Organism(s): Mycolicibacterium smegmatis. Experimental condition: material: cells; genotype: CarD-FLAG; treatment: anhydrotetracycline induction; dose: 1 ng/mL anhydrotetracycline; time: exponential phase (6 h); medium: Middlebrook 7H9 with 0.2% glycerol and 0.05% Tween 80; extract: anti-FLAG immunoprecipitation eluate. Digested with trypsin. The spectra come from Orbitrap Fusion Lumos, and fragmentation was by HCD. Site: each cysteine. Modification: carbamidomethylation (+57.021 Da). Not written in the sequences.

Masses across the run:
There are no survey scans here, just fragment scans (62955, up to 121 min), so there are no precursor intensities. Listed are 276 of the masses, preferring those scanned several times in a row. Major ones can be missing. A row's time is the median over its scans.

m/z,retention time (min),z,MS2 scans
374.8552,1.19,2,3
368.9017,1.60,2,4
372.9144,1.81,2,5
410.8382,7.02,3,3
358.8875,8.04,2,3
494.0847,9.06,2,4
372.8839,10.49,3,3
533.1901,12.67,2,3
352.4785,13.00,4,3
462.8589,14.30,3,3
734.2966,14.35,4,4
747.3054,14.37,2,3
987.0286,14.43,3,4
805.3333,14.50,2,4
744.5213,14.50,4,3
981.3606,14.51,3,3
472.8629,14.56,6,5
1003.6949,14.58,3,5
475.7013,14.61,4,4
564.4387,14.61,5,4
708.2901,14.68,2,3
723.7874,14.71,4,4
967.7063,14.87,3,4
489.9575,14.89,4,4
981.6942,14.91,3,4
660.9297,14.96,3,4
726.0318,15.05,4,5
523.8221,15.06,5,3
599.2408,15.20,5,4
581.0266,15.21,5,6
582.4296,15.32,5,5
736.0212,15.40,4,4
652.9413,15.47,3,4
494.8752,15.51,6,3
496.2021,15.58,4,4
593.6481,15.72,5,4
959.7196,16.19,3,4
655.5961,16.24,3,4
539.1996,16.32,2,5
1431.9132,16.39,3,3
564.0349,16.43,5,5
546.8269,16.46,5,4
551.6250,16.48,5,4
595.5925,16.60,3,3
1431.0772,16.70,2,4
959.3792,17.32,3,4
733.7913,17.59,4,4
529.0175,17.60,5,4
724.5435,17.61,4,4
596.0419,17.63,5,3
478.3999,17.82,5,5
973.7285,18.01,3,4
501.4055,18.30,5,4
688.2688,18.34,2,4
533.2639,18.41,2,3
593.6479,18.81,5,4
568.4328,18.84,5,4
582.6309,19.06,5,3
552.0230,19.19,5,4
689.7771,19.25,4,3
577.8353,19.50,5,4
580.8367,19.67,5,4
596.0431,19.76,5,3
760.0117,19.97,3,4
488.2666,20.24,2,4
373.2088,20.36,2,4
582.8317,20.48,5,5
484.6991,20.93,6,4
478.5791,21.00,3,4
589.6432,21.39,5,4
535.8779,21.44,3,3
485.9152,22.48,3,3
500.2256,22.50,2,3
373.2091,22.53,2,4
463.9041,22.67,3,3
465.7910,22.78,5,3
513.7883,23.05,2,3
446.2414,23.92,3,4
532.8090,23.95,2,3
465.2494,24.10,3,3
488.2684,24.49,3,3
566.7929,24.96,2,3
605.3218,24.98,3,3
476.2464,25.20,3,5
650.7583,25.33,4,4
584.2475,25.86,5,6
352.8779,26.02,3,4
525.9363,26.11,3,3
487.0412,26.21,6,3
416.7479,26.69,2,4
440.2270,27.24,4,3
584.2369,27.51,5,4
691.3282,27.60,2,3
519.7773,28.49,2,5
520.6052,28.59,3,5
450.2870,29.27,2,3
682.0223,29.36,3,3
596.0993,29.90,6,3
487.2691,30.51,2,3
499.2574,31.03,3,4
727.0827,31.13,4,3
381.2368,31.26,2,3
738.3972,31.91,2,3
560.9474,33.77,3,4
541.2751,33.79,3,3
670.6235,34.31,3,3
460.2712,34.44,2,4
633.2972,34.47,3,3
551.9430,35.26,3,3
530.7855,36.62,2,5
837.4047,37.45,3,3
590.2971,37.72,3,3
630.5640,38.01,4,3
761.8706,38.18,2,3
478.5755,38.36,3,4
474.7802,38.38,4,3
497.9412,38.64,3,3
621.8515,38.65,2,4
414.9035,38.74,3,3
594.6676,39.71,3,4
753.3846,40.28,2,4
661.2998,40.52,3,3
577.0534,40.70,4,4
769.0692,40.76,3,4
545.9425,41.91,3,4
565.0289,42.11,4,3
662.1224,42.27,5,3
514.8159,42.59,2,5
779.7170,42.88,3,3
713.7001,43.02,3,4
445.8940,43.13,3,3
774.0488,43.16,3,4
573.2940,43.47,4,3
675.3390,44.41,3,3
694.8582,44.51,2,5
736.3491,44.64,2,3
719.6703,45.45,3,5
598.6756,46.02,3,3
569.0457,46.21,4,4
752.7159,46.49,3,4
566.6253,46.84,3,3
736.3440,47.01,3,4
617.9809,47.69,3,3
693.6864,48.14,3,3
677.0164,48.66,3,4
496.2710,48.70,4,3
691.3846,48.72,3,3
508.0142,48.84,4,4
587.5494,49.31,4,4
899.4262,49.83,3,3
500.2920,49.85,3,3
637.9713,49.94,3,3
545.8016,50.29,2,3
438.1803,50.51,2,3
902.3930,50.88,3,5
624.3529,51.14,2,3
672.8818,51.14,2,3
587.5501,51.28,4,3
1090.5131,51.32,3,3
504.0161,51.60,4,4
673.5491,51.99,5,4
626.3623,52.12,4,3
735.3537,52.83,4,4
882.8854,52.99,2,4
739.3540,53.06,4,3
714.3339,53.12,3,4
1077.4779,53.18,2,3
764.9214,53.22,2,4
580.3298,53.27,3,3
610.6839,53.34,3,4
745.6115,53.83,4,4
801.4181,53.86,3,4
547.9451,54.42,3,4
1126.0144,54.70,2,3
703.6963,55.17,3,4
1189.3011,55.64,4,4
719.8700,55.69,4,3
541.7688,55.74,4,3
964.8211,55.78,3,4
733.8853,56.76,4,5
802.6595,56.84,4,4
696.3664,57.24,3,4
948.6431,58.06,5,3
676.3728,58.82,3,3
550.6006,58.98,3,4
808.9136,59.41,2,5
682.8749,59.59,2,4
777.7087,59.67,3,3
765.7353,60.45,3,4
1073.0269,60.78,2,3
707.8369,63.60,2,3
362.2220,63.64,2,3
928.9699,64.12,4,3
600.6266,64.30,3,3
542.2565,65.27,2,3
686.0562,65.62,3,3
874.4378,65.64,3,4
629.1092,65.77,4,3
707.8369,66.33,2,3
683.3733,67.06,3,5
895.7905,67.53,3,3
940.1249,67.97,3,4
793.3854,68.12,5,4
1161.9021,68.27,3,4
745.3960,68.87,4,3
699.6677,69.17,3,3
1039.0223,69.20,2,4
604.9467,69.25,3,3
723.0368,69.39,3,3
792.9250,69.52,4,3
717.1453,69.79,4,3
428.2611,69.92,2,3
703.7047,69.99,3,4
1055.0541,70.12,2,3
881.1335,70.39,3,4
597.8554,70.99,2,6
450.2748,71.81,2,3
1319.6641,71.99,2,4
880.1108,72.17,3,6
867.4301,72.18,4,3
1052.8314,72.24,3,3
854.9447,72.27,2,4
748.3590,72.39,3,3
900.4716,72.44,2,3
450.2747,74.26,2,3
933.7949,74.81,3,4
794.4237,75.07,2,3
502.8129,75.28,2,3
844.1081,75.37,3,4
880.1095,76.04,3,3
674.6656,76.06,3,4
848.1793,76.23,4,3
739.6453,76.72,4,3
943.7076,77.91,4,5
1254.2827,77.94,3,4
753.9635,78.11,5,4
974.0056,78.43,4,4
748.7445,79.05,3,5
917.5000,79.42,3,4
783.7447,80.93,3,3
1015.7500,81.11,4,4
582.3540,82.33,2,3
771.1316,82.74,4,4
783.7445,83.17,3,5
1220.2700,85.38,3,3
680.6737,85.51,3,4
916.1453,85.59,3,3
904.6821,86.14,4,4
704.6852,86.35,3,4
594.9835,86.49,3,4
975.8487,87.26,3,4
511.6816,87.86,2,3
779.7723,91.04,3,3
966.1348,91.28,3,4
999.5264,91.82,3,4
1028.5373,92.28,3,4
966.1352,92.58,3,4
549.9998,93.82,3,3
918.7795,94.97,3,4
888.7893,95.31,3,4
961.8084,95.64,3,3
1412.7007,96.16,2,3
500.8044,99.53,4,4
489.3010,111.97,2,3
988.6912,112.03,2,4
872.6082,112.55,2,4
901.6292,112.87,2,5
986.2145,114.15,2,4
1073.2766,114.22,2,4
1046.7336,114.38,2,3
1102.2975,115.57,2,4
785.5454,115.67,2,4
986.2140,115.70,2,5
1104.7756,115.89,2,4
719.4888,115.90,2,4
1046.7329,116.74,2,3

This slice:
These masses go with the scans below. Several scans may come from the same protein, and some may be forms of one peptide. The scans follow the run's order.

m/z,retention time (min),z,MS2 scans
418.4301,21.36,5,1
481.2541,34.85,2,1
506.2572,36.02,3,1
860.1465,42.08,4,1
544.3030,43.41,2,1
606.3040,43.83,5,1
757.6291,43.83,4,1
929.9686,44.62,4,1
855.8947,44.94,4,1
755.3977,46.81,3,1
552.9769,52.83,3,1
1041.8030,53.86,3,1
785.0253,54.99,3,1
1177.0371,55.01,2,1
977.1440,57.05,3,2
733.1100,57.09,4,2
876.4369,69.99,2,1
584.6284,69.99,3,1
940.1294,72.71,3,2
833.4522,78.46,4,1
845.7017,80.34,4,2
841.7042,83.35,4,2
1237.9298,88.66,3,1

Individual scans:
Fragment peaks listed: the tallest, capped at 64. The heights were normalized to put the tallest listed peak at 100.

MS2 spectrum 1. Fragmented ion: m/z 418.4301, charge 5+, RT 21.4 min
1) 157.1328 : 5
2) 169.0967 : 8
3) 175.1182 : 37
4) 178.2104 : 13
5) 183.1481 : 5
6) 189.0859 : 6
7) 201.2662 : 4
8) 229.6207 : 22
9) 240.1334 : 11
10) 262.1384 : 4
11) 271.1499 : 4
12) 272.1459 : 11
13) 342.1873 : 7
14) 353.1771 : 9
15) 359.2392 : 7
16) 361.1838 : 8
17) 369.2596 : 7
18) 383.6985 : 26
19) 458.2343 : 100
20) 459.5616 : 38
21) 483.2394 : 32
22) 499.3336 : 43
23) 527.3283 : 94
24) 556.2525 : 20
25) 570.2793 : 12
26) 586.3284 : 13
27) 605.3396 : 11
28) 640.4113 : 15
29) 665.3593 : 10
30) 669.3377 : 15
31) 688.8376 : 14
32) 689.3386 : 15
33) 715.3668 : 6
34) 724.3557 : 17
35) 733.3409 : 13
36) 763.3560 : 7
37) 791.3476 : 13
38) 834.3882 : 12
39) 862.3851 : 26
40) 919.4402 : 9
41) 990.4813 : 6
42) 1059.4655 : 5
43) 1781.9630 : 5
Proposed peptide: RLVSAIAGGRPMYEKPADR picked at isotope +1 (confident)
Annotated peaks: 458.23 (y4+) | 527.33 (b5+) | 499.33 (a5+) | 459.56 (y12+++) | 175.12 (y1+) | 483.24 (y13+++) | 229.62 (y4++) | 724.36 (y13++) | 640.41 (b6+) | 689.34 (y12++ isotope) | 688.84 (y12++) | 586.33 (y5+) | 605.34 (b12++) | 169.10 (internal-PA) | 361.18 (y3+) | 369.26 (b3+) | 342.19 (internal-AGGR) | 715.37 (y6+) | 271.15 (internal-GGR)

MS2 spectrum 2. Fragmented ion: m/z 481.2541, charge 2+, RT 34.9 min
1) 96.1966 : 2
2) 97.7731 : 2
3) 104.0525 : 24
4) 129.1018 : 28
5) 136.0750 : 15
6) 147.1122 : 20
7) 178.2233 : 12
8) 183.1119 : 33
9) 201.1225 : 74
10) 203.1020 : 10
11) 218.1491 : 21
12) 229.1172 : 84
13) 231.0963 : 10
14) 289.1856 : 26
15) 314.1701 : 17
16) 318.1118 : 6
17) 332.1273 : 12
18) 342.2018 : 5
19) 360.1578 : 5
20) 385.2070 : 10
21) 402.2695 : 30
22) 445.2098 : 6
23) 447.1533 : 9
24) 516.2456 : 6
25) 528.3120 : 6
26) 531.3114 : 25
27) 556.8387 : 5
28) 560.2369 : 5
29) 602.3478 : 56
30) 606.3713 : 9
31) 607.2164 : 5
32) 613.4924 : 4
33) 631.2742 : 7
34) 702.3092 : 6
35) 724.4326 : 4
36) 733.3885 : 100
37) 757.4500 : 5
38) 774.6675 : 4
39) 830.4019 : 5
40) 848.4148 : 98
Proposed peptide: IDMAELAAK (confident)
Annotated peaks: 733.39 (y7+) | 848.41 (y8+) | 229.12 (b2+) | 201.12 (a2+) | 602.35 (y6+) | 402.27 (y4+) | 129.10 (y1-H2O+) | 289.19 (y3+) | 531.31 (y5+) | 104.05 (immonium M) | 218.15 (y2+) | 147.11 (y1+) | 314.17 (internal-AEL) | 332.13 (internal-MAE) | 385.21 (internal-AELA) | 447.15 (internal-DMAE) | 445.21 (internal-MAEL) | 318.11 (internal-DMA) | 560.24 (b5+) | 830.40 (y8-H2O+) | 360.16 (b3+)

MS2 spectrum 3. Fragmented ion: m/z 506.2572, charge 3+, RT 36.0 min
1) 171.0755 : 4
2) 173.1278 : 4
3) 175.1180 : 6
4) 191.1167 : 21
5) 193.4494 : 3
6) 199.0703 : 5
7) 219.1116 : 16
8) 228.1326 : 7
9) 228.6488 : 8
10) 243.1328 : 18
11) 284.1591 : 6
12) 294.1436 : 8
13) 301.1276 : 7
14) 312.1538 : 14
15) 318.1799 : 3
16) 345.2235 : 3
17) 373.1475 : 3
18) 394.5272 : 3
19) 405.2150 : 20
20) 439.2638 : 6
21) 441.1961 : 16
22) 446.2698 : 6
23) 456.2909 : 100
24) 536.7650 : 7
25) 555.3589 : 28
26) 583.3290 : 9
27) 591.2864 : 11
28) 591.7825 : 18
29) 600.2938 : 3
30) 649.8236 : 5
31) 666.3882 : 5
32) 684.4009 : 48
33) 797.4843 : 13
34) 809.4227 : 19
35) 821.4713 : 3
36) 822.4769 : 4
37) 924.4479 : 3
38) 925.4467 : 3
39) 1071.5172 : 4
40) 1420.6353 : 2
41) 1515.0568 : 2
Proposed peptide: AFVQFDPEHTVAR (confident)
Annotated peaks: 191.12 (a2+) | 405.22 (y7++) | 809.42 (y7+) | 591.78 (y10-NH3++) | 219.11 (b2+) | 591.29 (y10-H2O++) | 583.33 (y5+) | 446.27 (y4+) | 175.12 (y1+) | 649.82 (y11++) | 1071.52 (y9+) | 600.29 (y10++) | 925.45 (y8+ isotope) | 924.45 (y8+) | 318.18 (b3+) | 345.22 (y3+)

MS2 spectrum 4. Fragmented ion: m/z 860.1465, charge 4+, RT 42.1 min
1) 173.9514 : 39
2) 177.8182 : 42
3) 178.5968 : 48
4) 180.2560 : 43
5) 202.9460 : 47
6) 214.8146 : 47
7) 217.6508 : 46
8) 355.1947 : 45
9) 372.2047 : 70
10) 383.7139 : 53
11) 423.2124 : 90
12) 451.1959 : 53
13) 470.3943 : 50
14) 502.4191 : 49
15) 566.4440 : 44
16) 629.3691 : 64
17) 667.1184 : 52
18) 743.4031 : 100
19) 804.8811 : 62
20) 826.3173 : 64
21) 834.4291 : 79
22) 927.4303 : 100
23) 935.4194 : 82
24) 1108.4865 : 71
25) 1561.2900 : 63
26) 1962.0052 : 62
Proposed peptide: WVHPSQVASTQGTGMGGM[Oxidation]TSMQTMYHGNLLGR picked at isotope +1 (doubtful); alternatively WVHPSQVASTQGTGM[Oxidation]GGMTSMQTMYHGNLLGR picked at isotope +1 (doubtful); alternatively WVHPSQVASTQGTGMGGMTSMQTM[Oxidation]YHGNLLGR picked at isotope +1 (doubtful)
Too few site-determining ions to place the modification firmly.
Annotated peaks for the leading candidate: 423.21 (b3+) | 935.42 (y17++) | 834.43 (b7+) | 1108.49 (y21++) | 629.37 (y6+) | 804.88 (y14++) | 383.71 (y7++)

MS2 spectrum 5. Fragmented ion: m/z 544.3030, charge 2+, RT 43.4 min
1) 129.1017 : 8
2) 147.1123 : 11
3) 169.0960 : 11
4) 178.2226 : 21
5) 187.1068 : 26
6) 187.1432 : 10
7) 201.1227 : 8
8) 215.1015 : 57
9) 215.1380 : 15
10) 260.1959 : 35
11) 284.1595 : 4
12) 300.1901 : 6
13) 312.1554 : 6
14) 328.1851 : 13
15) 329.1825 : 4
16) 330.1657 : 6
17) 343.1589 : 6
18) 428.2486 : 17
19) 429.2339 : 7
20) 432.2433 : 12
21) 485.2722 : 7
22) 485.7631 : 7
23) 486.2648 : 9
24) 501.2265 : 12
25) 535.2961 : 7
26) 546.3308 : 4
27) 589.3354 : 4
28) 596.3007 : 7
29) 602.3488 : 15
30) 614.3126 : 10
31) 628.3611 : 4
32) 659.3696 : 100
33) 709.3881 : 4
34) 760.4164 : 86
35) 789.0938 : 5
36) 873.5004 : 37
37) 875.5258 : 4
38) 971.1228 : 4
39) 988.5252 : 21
Proposed peptide: VDLTGGLGDIK (confident)
Annotated peaks: 659.37 (y7+) | 760.42 (y8+) | 215.10 (b2+) | 873.50 (y9+) | 260.20 (y2+) | 187.11 (a2+) | 988.53 (y10+) | 428.25 (y9-H2O++) | 602.35 (y6+) | 215.14 (internal-LT) | 328.19 (b3+) | 432.24 (y4+) | 147.11 (y1+) | 187.14 (internal-LT-CO) | 129.10 (y1-H2O+) | 429.23 (b4+) | 535.30 (prec-H2O++) | 485.76 (y10-H2O++) | 343.16 (internal-GLGD) | 300.19 (a3+) | 312.16 (internal-DLT-H2O) | 330.17 (internal-DLT) | 329.18 (internal-LTGG)

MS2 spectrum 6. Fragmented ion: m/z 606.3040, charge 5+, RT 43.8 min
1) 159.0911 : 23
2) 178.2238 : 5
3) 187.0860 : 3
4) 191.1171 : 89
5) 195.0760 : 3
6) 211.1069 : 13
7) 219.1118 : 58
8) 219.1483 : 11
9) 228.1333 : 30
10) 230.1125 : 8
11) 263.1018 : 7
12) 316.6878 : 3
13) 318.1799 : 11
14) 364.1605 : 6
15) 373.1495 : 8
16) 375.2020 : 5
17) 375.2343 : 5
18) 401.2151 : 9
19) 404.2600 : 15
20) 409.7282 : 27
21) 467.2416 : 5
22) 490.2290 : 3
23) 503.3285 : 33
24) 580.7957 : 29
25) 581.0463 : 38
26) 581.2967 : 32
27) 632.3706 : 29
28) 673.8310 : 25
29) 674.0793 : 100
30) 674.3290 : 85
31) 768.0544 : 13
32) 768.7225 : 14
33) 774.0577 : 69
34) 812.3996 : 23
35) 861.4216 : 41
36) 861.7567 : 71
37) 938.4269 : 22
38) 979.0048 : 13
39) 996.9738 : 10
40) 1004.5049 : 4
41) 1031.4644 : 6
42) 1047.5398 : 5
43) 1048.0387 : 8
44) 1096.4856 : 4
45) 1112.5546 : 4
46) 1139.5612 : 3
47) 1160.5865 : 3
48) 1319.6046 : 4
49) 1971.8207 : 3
Relative to scan 3, the neutral mass is about 1510.73 Da heavier. Recurring here: scan 3's b2+ and b3+. Shifted by that mass, divided by the ion's charge: scan 3's y7++ to 1160.59 (y20++ here).
Proposed peptide: AFVQFDPEHTVARPLPDSSDWEVTRK (confident)
Annotated peaks: 191.12 (a2+) | 861.76 (y22+++ isotope) | 774.06 (y20+++) | 219.11 (b2+) | 861.42 (y22+++) | 503.33 (y4+) | 228.13 (internal-VQ) | 632.37 (y5+) | 409.73 (y6++) | 812.40 (y21+++) | 159.09 (immonium W) | 404.26 (y3+) | 979.00 (y17++) | 318.18 (b3+) | 401.22 (y6-NH3++) | 1048.04 (y18++ isotope) | 263.10 (internal-FD) | 364.16 (internal-PEH) | 467.24 (y7++) | 1047.54 (y18++) | 375.20 (internal-FVQ) | 1004.50 (b18++) | 1160.59 (y20++) | 316.69 (y5++) | 490.23 (internal-VQFD)

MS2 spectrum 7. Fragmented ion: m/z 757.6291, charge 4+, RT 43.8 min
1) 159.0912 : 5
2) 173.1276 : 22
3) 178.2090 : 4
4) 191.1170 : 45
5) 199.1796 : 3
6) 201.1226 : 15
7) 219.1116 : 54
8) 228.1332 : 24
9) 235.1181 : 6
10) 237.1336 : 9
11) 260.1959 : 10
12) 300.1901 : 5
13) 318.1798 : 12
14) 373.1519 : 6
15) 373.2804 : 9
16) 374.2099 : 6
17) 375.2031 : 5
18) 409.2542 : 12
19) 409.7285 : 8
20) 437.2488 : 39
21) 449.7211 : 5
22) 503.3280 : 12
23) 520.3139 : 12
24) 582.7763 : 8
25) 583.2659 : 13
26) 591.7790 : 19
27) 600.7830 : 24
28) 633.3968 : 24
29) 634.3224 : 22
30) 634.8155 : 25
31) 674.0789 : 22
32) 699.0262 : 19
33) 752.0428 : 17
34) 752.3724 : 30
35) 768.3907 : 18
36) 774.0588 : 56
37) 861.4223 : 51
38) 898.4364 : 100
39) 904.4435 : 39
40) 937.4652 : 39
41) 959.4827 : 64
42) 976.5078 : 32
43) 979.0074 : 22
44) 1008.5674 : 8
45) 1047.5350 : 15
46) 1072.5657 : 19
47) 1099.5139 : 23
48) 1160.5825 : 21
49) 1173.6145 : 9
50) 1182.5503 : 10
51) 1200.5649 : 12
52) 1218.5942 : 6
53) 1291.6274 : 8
Same neutral mass as scan 6, at another charge and at about the same time. Recurring here: that scan's b3+, y4+, y6++, y17++, y18++, y20++, y20+++ and y22+++.
Proposed peptide: AFVQFDPEHTVARPLPDSSDWEVTRK (fairly confident)
Annotated peaks: 774.06 (y20+++) | 219.11 (b2+) | 861.42 (y22+++) | 191.12 (a2+) | 979.01 (y17++) | 1160.58 (y20++) | 1047.54 (y18++) | 318.18 (b3+) | 503.33 (y4+) | 409.73 (y6++) | 1291.63 (y22++) | 159.09 (immonium W) | 375.20 (internal-FVQ)

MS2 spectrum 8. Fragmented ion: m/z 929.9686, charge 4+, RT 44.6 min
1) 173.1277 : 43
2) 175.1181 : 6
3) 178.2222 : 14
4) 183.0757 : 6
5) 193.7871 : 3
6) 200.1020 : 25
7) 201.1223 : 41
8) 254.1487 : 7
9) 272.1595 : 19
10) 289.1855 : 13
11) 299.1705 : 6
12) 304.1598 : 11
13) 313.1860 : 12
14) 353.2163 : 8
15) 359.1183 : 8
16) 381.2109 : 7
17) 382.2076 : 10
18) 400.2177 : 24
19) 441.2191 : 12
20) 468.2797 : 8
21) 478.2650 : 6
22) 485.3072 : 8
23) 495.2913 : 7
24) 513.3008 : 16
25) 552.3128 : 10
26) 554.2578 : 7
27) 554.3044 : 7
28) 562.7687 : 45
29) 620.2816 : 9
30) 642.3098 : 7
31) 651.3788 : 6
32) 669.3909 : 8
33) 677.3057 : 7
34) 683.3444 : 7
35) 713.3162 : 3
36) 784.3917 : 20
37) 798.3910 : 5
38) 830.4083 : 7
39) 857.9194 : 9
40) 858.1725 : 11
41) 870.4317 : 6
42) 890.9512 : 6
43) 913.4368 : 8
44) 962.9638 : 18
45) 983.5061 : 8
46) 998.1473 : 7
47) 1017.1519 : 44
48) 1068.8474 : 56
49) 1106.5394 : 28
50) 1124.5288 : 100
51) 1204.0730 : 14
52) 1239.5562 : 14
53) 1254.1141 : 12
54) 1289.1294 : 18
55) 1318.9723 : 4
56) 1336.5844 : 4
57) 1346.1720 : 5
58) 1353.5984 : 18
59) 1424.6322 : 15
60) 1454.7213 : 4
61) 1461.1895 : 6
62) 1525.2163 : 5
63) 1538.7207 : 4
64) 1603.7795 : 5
Proposed peptide: SLAQLGVGADDIAVISKHDTSTLANDPNETELHER (confident)
Annotated peaks: 1124.53 (y9+) | 1068.85 (y30+++) | 562.77 (y9++) | 173.13 (a2+) | 201.12 (b2+) | 1106.54 (y31+++) | 200.10 (internal-AQ) | 400.22 (b4+) | 784.39 (y6+) | 272.16 (b3+) | 1353.60 (y11+) | 1289.13 (y23++) | 513.30 (b5+) | 1424.63 (y12+) | 1239.56 (y10+) | 1204.07 (y21++) | 313.19 (internal-LAQ) | 441.22 (y3+) | 304.16 (y2+) | 382.21 (b4-H2O+) | 552.31 (b6-H2O+) | 620.28 (y10++) | 485.31 (a5+) | 669.39 (b7+) | 913.44 (y7+) | 359.12 (internal-GADD) | 554.30 (y4+) | 677.31 (y11++) | 495.29 (b5-H2O+) | 683.34 (y5+) | 254.15 (b3-H2O+) | 554.26 (y9-NH3++) | 651.38 (b7-H2O+) | 175.12 (y1+) | 299.17 (internal-QLG)

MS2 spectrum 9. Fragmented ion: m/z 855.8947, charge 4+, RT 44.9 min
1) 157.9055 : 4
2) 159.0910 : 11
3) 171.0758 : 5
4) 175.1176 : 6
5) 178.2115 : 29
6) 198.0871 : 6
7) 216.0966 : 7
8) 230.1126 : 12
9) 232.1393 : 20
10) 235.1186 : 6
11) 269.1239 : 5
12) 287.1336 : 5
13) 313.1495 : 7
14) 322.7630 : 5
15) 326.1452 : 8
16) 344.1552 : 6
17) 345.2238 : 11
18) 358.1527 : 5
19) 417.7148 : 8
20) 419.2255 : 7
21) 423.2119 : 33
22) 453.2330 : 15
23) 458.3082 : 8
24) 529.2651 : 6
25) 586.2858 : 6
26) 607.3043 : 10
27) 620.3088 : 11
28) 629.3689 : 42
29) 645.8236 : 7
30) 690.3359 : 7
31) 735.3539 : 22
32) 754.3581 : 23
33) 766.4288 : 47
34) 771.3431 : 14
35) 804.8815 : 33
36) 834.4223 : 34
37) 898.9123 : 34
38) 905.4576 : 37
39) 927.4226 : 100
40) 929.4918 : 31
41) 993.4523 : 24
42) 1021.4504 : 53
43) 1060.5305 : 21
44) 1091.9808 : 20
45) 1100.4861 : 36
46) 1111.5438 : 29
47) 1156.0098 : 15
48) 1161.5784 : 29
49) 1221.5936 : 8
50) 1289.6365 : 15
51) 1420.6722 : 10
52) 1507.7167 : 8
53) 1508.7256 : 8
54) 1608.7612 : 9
Proposed peptide: WVHPSQVASTQGTGMGGMTSMQTMYHGNLLGR (confident)
Annotated peaks: 927.42 (y17++) | 1021.45 (y19++) | 766.43 (y7+) | 629.37 (y6+) | 905.46 (b8+) | 1100.49 (y21++) | 834.42 (b7+) | 898.91 (y16++) | 423.21 (b3+) | 804.88 (y14++) | 929.49 (y8+) | 1161.58 (y10+) | 754.36 (y13++) | 735.35 (b6+) | 1060.53 (y9+) | 1091.98 (y21-NH3++) | 232.14 (y2+) | 1156.01 (y22-NH3++) | 453.23 (b8++) | 1289.64 (y11+) | 230.11 (internal-TQ) | 345.22 (y3+) | 159.09 (immonium W) | 1420.67 (y12+) | 1608.76 (y14+) | 1221.59 (b11+) | 417.71 (b7++) | 1508.73 (y13+ isotope) | 458.31 (y4+) | 1507.72 (y13+) | 216.10 (internal-SQ) | 690.34 (b13++) | 313.15 (internal-PSQ) | 175.12 (y1+) | 344.16 (internal-QGTG) | 198.09 (internal-SQ-H2O) | 235.12 (internal-HP) | 269.12 (internal-TQG-H2O) | 287.13 (internal-TQG)

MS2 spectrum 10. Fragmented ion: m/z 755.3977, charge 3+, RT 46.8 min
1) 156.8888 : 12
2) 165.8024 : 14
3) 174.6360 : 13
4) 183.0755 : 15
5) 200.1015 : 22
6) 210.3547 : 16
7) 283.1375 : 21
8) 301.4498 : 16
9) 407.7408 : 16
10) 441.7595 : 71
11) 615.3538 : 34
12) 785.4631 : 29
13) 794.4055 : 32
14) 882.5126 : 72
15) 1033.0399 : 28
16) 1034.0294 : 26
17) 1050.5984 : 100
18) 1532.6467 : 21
Proposed peptide: AQSFADGVHTSIPAPGLGALGAAR (tentative)
Annotated peaks: 1050.60 (y12+) | 882.51 (y10+) | 441.76 (y10++) | 615.35 (y7+) | 785.46 (y9+) | 1033.04 (y22++) | 200.10 (b2+) | 183.08 (b2-NH3+)

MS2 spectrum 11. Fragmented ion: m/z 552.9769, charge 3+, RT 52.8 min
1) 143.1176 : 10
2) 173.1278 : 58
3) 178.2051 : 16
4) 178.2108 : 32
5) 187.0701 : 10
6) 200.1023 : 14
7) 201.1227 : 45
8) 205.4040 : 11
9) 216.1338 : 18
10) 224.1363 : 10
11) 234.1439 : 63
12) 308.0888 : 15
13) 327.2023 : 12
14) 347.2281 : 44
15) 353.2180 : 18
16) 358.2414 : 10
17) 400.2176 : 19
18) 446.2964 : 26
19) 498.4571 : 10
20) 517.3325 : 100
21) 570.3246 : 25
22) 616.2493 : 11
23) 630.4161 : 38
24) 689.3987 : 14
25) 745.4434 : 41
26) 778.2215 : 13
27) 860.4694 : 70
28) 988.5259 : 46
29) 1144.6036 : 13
Proposed peptide: SLAQLGVGADDIAVISK (confident)
Annotated peaks: 517.33 (y5+) | 860.47 (y8+) | 234.14 (y2+) | 173.13 (a2+) | 988.53 (y10+) | 201.12 (b2+) | 347.23 (y3+) | 745.44 (y7+) | 630.42 (y6+) | 446.30 (y4+) | 570.32 (b6+) | 400.22 (b4+) | 216.13 (y2-H2O+) | 200.10 (internal-AQ) | 327.20 (internal-LGVG) | 187.07 (internal-AD)

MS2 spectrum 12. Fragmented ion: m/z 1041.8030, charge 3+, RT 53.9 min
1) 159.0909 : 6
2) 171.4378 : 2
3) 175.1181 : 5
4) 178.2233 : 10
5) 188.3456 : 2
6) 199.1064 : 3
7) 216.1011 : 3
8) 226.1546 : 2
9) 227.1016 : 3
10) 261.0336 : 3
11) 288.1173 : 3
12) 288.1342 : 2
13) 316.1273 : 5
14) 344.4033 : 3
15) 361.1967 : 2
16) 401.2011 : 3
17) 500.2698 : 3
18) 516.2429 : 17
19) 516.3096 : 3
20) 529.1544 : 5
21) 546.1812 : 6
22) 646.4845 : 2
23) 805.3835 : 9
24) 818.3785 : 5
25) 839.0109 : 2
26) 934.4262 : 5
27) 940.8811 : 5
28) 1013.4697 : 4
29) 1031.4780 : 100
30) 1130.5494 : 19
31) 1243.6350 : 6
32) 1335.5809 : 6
Proposed peptide: WEDDPKAGWYDTETGELVPECEIVER (fairly confident)
Annotated peaks: 1031.48 (y8+) | 1130.55 (y9+) | 516.24 (y8++) | 805.38 (y6+) | 159.09 (immonium W) | 546.18 (b4+) | 1243.64 (y10+) | 934.43 (y7+) | 175.12 (y1+) | 316.13 (b2+) | 940.88 (b16++) | 1013.47 (y8-H2O+) | 288.12 (internal-ETG) | 227.10 (internal-PE) | 401.20 (internal-TGEL) | 516.31 (y4+) | 199.11 (internal-PE-CO) | 226.15 (internal-PK) | 288.13 (a2+)

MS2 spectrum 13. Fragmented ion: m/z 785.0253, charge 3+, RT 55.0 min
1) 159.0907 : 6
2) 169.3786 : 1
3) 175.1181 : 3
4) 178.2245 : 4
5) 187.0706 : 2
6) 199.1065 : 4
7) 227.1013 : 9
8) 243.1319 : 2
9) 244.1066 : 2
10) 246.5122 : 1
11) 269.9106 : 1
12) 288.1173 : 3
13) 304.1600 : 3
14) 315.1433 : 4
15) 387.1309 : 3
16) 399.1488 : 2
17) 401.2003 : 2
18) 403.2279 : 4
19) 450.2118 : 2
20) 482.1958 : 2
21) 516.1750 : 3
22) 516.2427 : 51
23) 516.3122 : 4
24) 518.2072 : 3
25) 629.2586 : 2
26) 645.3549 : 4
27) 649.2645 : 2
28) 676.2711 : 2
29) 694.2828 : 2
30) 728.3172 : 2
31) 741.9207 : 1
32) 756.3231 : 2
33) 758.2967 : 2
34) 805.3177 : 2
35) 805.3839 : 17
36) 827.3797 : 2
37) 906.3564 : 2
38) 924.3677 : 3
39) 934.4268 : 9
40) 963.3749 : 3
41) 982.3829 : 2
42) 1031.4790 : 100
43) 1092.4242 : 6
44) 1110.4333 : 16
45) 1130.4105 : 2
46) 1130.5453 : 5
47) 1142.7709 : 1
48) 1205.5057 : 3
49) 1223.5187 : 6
Against scan 12, the neutral mass is about 770.33 Da lighter. Shared peaks include that scan's y1+, y4+, y6+, y7+, y8+, y8++ and y9+.
Proposed peptide: AGWYDTETGELVPECEIVER (confident)
Annotated peaks: 1031.48 (y8+) | 516.24 (y8++) | 805.38 (y6+) | 1110.43 (b10+) | 934.43 (y7+) | 227.10 (internal-PE) | 1092.42 (b10-H2O+) | 1223.52 (b11+) | 159.09 (immonium W) | 1130.55 (y9+) | 315.14 (b3+) | 645.35 (y5+) | 199.11 (internal-PE-CO) | 516.31 (y4+) | 403.23 (y3+) | 1205.51 (b11-H2O+) | 516.18 (internal-PECE) | 175.12 (y1+) | 288.12 (internal-ETG) | 924.37 (b8+) | 387.13 (internal-PEC) | 963.37 (b9-H2O+) | 304.16 (y2+) | 676.27 (b6-H2O+) | 629.26 (internal-PECEI) | 906.36 (b8-H2O+) | 805.32 (b7-H2O+) | 401.20 (internal-TGEL) | 243.13 (internal-EL) | 694.28 (b6+) | 244.11 (internal-GW) | 187.07 (internal-GE)

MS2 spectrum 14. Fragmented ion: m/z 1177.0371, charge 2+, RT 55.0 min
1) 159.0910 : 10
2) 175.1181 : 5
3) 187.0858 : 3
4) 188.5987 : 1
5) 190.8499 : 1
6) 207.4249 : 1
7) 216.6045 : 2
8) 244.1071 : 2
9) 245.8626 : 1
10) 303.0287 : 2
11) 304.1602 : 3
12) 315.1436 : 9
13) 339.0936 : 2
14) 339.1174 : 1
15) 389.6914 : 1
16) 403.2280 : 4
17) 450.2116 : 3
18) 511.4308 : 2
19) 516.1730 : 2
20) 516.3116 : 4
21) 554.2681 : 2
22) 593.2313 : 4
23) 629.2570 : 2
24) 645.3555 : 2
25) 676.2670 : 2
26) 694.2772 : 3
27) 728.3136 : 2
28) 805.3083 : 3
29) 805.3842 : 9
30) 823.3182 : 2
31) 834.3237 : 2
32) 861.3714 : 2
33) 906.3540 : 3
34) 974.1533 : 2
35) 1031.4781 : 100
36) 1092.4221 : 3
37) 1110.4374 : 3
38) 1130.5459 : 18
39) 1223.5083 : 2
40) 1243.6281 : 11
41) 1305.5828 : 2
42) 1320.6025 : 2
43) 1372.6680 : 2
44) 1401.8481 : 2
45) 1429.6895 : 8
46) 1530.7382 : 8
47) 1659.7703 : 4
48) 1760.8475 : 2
The same neutral mass as scan 13, at another charge and at about the same time. Shared peaks include that scan's y1+, y2+, y3+, y4+, y5+, y6+, y8+ and y9+.
Proposed peptide: AGWYDTETGELVPECEIVER (confident)
Annotated peaks: 1031.48 (y8+) | 1130.55 (y9+) | 1243.63 (y10+) | 159.09 (immonium W) | 805.38 (y6+) | 315.14 (b3+) | 1530.74 (y13+) | 1429.69 (y12+) | 175.12 (y1+) | 1659.77 (y14+) | 516.31 (y4+) | 403.23 (y3+) | 593.23 (b5+) | 906.35 (b8-H2O+) | 1092.42 (b10-H2O+) | 1110.44 (b10+) | 805.31 (b7-H2O+) | 694.28 (b6+) | 304.16 (y2+) | 244.11 (internal-GW) | 1372.67 (y11+) | 645.36 (y5+) | 823.32 (b7+) | 676.27 (b6-H2O+) | 516.17 (internal-PECE) | 629.26 (internal-PECEI) | 1223.51 (b11+)

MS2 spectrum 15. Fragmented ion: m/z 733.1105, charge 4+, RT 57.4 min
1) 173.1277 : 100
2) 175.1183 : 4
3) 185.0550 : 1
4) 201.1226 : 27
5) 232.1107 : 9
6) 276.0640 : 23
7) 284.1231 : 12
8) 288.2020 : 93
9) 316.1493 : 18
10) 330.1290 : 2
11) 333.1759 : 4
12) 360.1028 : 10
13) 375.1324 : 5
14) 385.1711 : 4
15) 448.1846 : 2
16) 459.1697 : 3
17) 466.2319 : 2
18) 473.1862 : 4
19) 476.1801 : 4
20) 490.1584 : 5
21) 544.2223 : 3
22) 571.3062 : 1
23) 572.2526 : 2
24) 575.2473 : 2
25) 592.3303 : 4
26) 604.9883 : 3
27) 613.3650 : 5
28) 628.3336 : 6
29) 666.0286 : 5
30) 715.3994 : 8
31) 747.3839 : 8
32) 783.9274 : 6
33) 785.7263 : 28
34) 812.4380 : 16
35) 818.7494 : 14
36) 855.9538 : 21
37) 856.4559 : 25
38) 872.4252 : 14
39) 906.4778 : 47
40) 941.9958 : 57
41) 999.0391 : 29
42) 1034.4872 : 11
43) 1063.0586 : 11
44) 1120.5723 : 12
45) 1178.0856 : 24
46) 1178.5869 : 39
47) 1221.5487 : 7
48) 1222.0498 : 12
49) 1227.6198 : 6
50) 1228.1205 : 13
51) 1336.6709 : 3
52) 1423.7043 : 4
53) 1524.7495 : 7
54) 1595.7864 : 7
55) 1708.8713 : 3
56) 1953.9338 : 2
Proposed peptide: SLDCVDDELATSGHFVWVREPLDLR (confident)
Annotated peaks: 173.13 (a2+) | 288.20 (y2+) | 942.00 (y16++) | 906.48 (y15++) | 1178.59 (y20++ isotope) | 785.73 (y20+++) | 201.12 (b2+) | 856.46 (y14++ isotope) | 1178.09 (y20++) | 276.06 (internal-DC) | 855.95 (y14++) | 316.15 (b3+) | 812.44 (y13++) | 818.75 (y21+++) | 1228.12 (y21++ isotope) | 1120.57 (y19++) | 1063.06 (y18++) | 360.10 (internal-DDE) | 715.40 (y11++) | 747.38 (y19+++) | 783.93 (y12++) | 1227.62 (y21++) | 628.33 (y16+++) | 613.37 (y5+) | 375.13 (internal-DCV) | 666.03 (y17+++) | 490.16 (internal-DCVD) | 592.33 (y9++) | 473.19 (internal-DDEL) | 476.18 (b4+) | 175.12 (y1+) | 459.17 (internal-VDDE) | 448.18 (a4+) | 330.13 (internal-VDD) | 575.25 (b5+)

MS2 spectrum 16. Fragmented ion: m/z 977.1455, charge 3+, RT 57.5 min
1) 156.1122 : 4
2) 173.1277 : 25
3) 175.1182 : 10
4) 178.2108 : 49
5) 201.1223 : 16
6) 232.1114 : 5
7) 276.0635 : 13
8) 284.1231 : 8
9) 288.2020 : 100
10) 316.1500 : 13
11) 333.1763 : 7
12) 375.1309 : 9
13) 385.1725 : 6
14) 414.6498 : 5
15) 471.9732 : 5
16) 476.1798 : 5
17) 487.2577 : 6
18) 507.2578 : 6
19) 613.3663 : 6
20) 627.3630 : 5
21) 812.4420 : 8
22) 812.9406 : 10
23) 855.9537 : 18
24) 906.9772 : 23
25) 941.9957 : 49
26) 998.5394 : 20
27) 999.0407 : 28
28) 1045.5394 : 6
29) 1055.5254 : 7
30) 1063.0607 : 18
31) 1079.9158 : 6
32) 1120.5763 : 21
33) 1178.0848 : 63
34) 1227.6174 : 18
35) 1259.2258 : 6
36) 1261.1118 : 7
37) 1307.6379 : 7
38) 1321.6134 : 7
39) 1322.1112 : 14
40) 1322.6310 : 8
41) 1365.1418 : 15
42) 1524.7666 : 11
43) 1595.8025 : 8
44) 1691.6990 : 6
The same neutral mass as scan 15, at another charge and at about the same time. The peaks in common include that scan's y5+, y13++, y14++, y16++, y18++, y19++, y20++ and y21++.
Proposed peptide: SLDCVDDELATSGHFVWVREPLDLR (confident)
Annotated peaks: 288.20 (y2+) | 1178.08 (y20++) | 942.00 (y16++) | 999.04 (y17++ isotope) | 173.13 (a2+) | 1120.58 (y19++) | 998.54 (y17++) | 1227.62 (y21++) | 1063.06 (y18++) | 855.95 (y14++) | 201.12 (b2+) | 1365.14 (y23++) | 1322.11 (b23++ isotope) | 316.15 (b3+) | 276.06 (internal-DC) | 812.94 (y13++ isotope) | 175.12 (y1+) | 375.13 (internal-DCV) | 812.44 (y13++) | 1307.64 (y22++) | 1321.61 (b23++) | 613.37 (y5+) | 476.18 (b4+)

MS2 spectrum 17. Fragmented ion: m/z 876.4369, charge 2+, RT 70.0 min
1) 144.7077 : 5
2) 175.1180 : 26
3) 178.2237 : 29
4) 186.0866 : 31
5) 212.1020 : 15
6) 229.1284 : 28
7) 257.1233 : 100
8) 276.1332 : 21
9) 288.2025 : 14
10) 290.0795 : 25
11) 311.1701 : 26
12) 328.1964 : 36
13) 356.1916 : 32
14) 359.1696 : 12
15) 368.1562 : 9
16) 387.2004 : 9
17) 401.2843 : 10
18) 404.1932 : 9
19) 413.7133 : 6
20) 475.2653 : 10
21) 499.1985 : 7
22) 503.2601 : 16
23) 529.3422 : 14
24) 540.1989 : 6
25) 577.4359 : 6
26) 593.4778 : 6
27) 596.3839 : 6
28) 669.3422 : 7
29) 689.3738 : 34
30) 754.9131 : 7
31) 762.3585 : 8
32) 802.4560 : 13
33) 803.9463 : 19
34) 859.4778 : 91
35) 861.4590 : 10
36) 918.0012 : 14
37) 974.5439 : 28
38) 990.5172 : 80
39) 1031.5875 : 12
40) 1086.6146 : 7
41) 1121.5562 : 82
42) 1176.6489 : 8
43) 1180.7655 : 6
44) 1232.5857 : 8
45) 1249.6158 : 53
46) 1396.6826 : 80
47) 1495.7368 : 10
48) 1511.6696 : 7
Proposed peptide: GGAAVFQMMGLCQILR (fairly confident)
Annotated peaks: 257.12 (b4+) | 859.48 (y7+) | 1121.56 (y9+) | 1396.68 (y11+) | 990.52 (y8+) | 1249.62 (y10+) | 328.20 (a5+) | 689.37 (y5+) | 356.19 (b5+) | 186.09 (b3+) | 229.13 (a4+) | 175.12 (y1+) | 276.13 (internal-FQ) | 503.26 (b6+) | 288.20 (y2+) | 529.34 (y4+) | 802.46 (y6+) | 401.28 (y3+) | 475.27 (a6+) | 762.36 (b8+) | 1232.59 (y10-NH3+)

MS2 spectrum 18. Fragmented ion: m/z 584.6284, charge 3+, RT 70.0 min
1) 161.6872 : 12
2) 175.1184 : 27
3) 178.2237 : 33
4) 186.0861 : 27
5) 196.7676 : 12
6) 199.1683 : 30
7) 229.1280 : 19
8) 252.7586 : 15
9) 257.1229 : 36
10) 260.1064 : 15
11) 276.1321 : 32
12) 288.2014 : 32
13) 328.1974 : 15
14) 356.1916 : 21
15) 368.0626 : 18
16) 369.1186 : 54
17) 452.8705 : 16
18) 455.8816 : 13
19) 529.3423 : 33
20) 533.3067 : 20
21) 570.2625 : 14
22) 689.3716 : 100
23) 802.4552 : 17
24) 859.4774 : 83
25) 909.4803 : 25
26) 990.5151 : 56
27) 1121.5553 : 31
Same neutral mass as scan 17, at another charge and at about the same time. The peaks in common include that scan's y1+, y2+, y4+, y5+, y6+, y7+, y8+ and y9+.
Proposed peptide: GGAAVFQMMGLCQILR (confident)
Annotated peaks: 689.37 (y5+) | 859.48 (y7+) | 990.52 (y8+) | 257.12 (b4+) | 529.34 (y4+) | 288.20 (y2+) | 276.13 (internal-FQ) | 1121.56 (y9+) | 175.12 (y1+) | 186.09 (b3+) | 356.19 (b5+) | 229.13 (a4+) | 802.46 (y6+) | 328.20 (a5+) | 260.11 (internal-QM)

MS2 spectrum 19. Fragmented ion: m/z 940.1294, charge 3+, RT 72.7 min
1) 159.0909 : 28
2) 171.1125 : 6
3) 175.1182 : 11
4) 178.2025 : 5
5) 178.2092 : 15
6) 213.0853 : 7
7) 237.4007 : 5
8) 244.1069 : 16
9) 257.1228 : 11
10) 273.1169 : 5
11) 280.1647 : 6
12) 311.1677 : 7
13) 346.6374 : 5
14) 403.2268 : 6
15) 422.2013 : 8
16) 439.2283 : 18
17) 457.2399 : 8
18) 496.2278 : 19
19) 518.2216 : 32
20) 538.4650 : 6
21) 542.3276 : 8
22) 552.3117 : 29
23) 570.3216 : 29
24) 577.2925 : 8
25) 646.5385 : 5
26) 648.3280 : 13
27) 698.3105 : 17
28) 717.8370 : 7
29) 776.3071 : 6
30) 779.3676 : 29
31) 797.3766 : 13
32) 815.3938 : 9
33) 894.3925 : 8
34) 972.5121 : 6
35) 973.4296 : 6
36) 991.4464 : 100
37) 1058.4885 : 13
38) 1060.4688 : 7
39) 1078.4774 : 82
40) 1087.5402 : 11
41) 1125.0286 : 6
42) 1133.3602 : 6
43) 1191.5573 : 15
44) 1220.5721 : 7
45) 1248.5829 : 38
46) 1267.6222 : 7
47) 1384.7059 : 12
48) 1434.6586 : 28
Proposed peptide: TVGAQIPTGFDPTVWGISPDMASSIDR (confident)
Annotated peaks: 991.45 (y9+) | 1078.48 (y10+) | 1248.58 (y12+) | 518.22 (internal-PTGFD) | 779.37 (y7+) | 570.32 (b6+) | 552.31 (b6-H2O+) | 1434.66 (y13+) | 159.09 (immonium W) | 496.23 (y9++) | 439.23 (b5-H2O+) | 244.11 (internal-WG) | 1191.56 (y11+) | 648.33 (y6+) | 1384.71 (b14+) | 257.12 (internal-GAQ) | 1087.54 (b11+) | 175.12 (y1+) | 577.29 (y5+) | 542.33 (a6+) | 894.39 (y8+) | 457.24 (b5+) | 311.17 (b4-H2O+) | 1267.62 (b13-H2O+) | 1060.47 (y10-H2O+) | 717.84 (y13++) | 213.09 (internal-DP) | 1125.03 (y21++) | 972.51 (b10+) | 171.11 (internal-GI) | 403.23 (y3+) | 973.43 (y9-H2O+) | 273.12 (y2-NH3+)

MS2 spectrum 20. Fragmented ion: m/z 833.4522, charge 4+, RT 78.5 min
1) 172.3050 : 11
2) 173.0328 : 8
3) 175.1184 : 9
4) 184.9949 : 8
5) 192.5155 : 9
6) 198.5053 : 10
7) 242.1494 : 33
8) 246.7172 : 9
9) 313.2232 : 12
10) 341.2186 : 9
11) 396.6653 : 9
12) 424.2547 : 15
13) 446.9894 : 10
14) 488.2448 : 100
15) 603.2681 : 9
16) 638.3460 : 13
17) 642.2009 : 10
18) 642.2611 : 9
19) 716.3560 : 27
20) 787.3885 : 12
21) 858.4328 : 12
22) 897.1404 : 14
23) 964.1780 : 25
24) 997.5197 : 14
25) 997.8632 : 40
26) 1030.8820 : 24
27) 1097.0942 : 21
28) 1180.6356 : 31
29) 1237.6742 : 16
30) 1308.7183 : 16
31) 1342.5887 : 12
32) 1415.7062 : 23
Proposed peptide: AGLVTSLGFGHVSGLVALVHPEAFIAALDPSER (fairly confident)
Annotated peaks: 488.24 (y4+) | 242.15 (b3+) | 1180.64 (b24++) | 716.36 (y6+) | 1415.71 (y13+) | 424.25 (b5-H2O+) | 997.52 (y29+++) | 897.14 (y26+++) | 858.43 (y8+) | 313.22 (a4+) | 787.39 (y7+) | 341.22 (b4+) | 603.27 (y5+) | 175.12 (y1+)

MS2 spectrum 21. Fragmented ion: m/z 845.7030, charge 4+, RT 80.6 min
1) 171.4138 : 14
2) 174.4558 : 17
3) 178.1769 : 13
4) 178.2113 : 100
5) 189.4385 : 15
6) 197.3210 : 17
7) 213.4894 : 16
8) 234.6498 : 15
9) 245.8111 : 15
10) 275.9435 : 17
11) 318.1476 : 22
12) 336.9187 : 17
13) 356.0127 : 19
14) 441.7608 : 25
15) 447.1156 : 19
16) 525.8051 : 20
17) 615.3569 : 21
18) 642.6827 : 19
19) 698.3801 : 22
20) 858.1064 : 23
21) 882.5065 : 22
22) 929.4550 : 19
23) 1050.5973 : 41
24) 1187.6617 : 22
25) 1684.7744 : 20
Proposed peptide: M[Oxidation]GLPVLAVVGYAQSFADGVHTSIPAPGLGALGAAR (tentative)
Annotated peaks: 1050.60 (y12+) | 441.76 (y10++) | 318.15 (b3+) | 1187.66 (b12+) | 882.51 (y10+) | 698.38 (b7+) | 615.36 (y7+) | 525.81 (y12++)

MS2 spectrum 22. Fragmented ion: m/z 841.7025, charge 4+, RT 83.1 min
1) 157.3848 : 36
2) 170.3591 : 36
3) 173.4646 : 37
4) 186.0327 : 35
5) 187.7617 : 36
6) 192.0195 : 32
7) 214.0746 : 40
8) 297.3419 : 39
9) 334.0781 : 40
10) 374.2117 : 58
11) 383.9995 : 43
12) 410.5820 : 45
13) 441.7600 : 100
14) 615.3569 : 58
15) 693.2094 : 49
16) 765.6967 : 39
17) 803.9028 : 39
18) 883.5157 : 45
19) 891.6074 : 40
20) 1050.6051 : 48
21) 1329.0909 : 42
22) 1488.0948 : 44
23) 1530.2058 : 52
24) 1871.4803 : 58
Proposed peptide: MGLPVLAVVGYAQSFADGVHTSIPAPGLGALGAAR (tentative)
Annotated peaks: 441.76 (y10++) | 374.21 (y4+) | 615.36 (y7+) | 1050.61 (y12+)

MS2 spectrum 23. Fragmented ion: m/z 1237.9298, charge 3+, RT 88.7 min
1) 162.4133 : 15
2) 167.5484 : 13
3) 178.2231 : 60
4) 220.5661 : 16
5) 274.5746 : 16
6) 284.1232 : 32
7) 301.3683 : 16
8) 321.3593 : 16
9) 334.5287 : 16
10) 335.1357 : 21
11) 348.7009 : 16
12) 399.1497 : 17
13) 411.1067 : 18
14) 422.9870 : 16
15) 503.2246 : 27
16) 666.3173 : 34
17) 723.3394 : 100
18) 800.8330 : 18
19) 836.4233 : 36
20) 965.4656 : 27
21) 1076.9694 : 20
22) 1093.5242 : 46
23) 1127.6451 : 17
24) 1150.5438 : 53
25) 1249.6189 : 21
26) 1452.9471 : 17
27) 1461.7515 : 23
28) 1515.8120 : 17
Proposed peptide: GYNPAPAPEWDDLDVDPADLVVIVGGAELGPYGSSR (fairly confident)
Annotated peaks: 723.34 (y7+) | 1150.54 (y12+) | 1093.52 (y11+) | 836.42 (y8+) | 666.32 (y6+) | 284.12 (internal-DPA) | 965.47 (y9+) | 503.22 (b5+) | 1249.62 (y13+) | 335.14 (b3+) | 399.15 (internal-DPAD)

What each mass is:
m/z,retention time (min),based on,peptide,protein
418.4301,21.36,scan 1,RLVSAIAGGRPMYEKPADR picked at isotope +1,Fatty acid synthase (I7GCU8)
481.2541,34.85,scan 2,IDMAELAAK,Fatty acid synthase (I7GCU8)
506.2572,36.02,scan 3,AFVQFDPEHTVAR,Fatty acid synthase (I7GCU8)
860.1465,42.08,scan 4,WVHPSQVASTQGTGMGGM[Oxidation]TSMQTMYHGNLLGR picked at isotope +1 (only a guess),"Fatty acid synthase (I7GCU8), if the peptide is right"
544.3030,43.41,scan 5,VDLTGGLGDIK,Fatty acid synthase (I7GCU8)
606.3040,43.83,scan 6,AFVQFDPEHTVARPLPDSSDWEVTRK,Fatty acid synthase (I7GCU8)
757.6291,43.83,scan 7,AFVQFDPEHTVARPLPDSSDWEVTRK,Fatty acid synthase (I7GCU8)
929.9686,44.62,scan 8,SLAQLGVGADDIAVISKHDTSTLANDPNETELHER,Fatty acid synthase (I7GCU8)
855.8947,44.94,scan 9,WVHPSQVASTQGTGMGGMTSMQTMYHGNLLGR,Fatty acid synthase (I7GCU8)
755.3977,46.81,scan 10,AQSFADGVHTSIPAPGLGALGAAR (uncertain),"Fatty acid synthase (I7GCU8), if the peptide is right"
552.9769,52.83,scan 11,SLAQLGVGADDIAVISK,Fatty acid synthase (I7GCU8)
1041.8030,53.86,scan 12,WEDDPKAGWYDTETGELVPECEIVER,Fatty acid synthase (I7GCU8)
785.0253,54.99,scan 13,AGWYDTETGELVPECEIVER,Fatty acid synthase (I7GCU8)
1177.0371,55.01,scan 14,AGWYDTETGELVPECEIVER,Fatty acid synthase (I7GCU8)
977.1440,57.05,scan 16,SLDCVDDELATSGHFVWVREPLDLR,Fatty acid synthase (I7GCU8)
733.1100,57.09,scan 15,SLDCVDDELATSGHFVWVREPLDLR,Fatty acid synthase (I7GCU8)
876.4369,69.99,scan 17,GGAAVFQMMGLCQILR,Fatty acid synthase (I7GCU8)
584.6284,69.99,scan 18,GGAAVFQMMGLCQILR,Fatty acid synthase (I7GCU8)
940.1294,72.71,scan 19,TVGAQIPTGFDPTVWGISPDMASSIDR,Fatty acid synthase (I7GCU8)
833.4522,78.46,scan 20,AGLVTSLGFGHVSGLVALVHPEAFIAALDPSER,Fatty acid synthase (I7GCU8)
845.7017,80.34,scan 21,M[Oxidation]GLPVLAVVGYAQSFADGVHTSIPAPGLGALGAAR (uncertain),"Fatty acid synthase (I7GCU8), if the peptide is right"
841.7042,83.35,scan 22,MGLPVLAVVGYAQSFADGVHTSIPAPGLGALGAAR (uncertain),"Fatty acid synthase (I7GCU8), if the peptide is right"
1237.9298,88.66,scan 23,GYNPAPAPEWDDLDVDPADLVVIVGGAELGPYGSSR,Fatty acid synthase (I7GCU8)

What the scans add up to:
- Scans 1, 2, 3, 5, 6, 7, 8, 9, 11, 12, 13, 14, 15, 16, 17, 18, 19, 20 and 23: 15 peptides of Fatty acid synthase (MSMEI_4637, I7GCU8). These scans cover residues 2392-2411, 2441-2476, 2504-2529, 2579-2604, 2620-2646, 2672-2703, 2875-2909, 2936-2951, 2960-2984, 2991-3023 and 3040-3058 of its 3089 residues. Scans 4, 10, 21 and 22 may belong here too.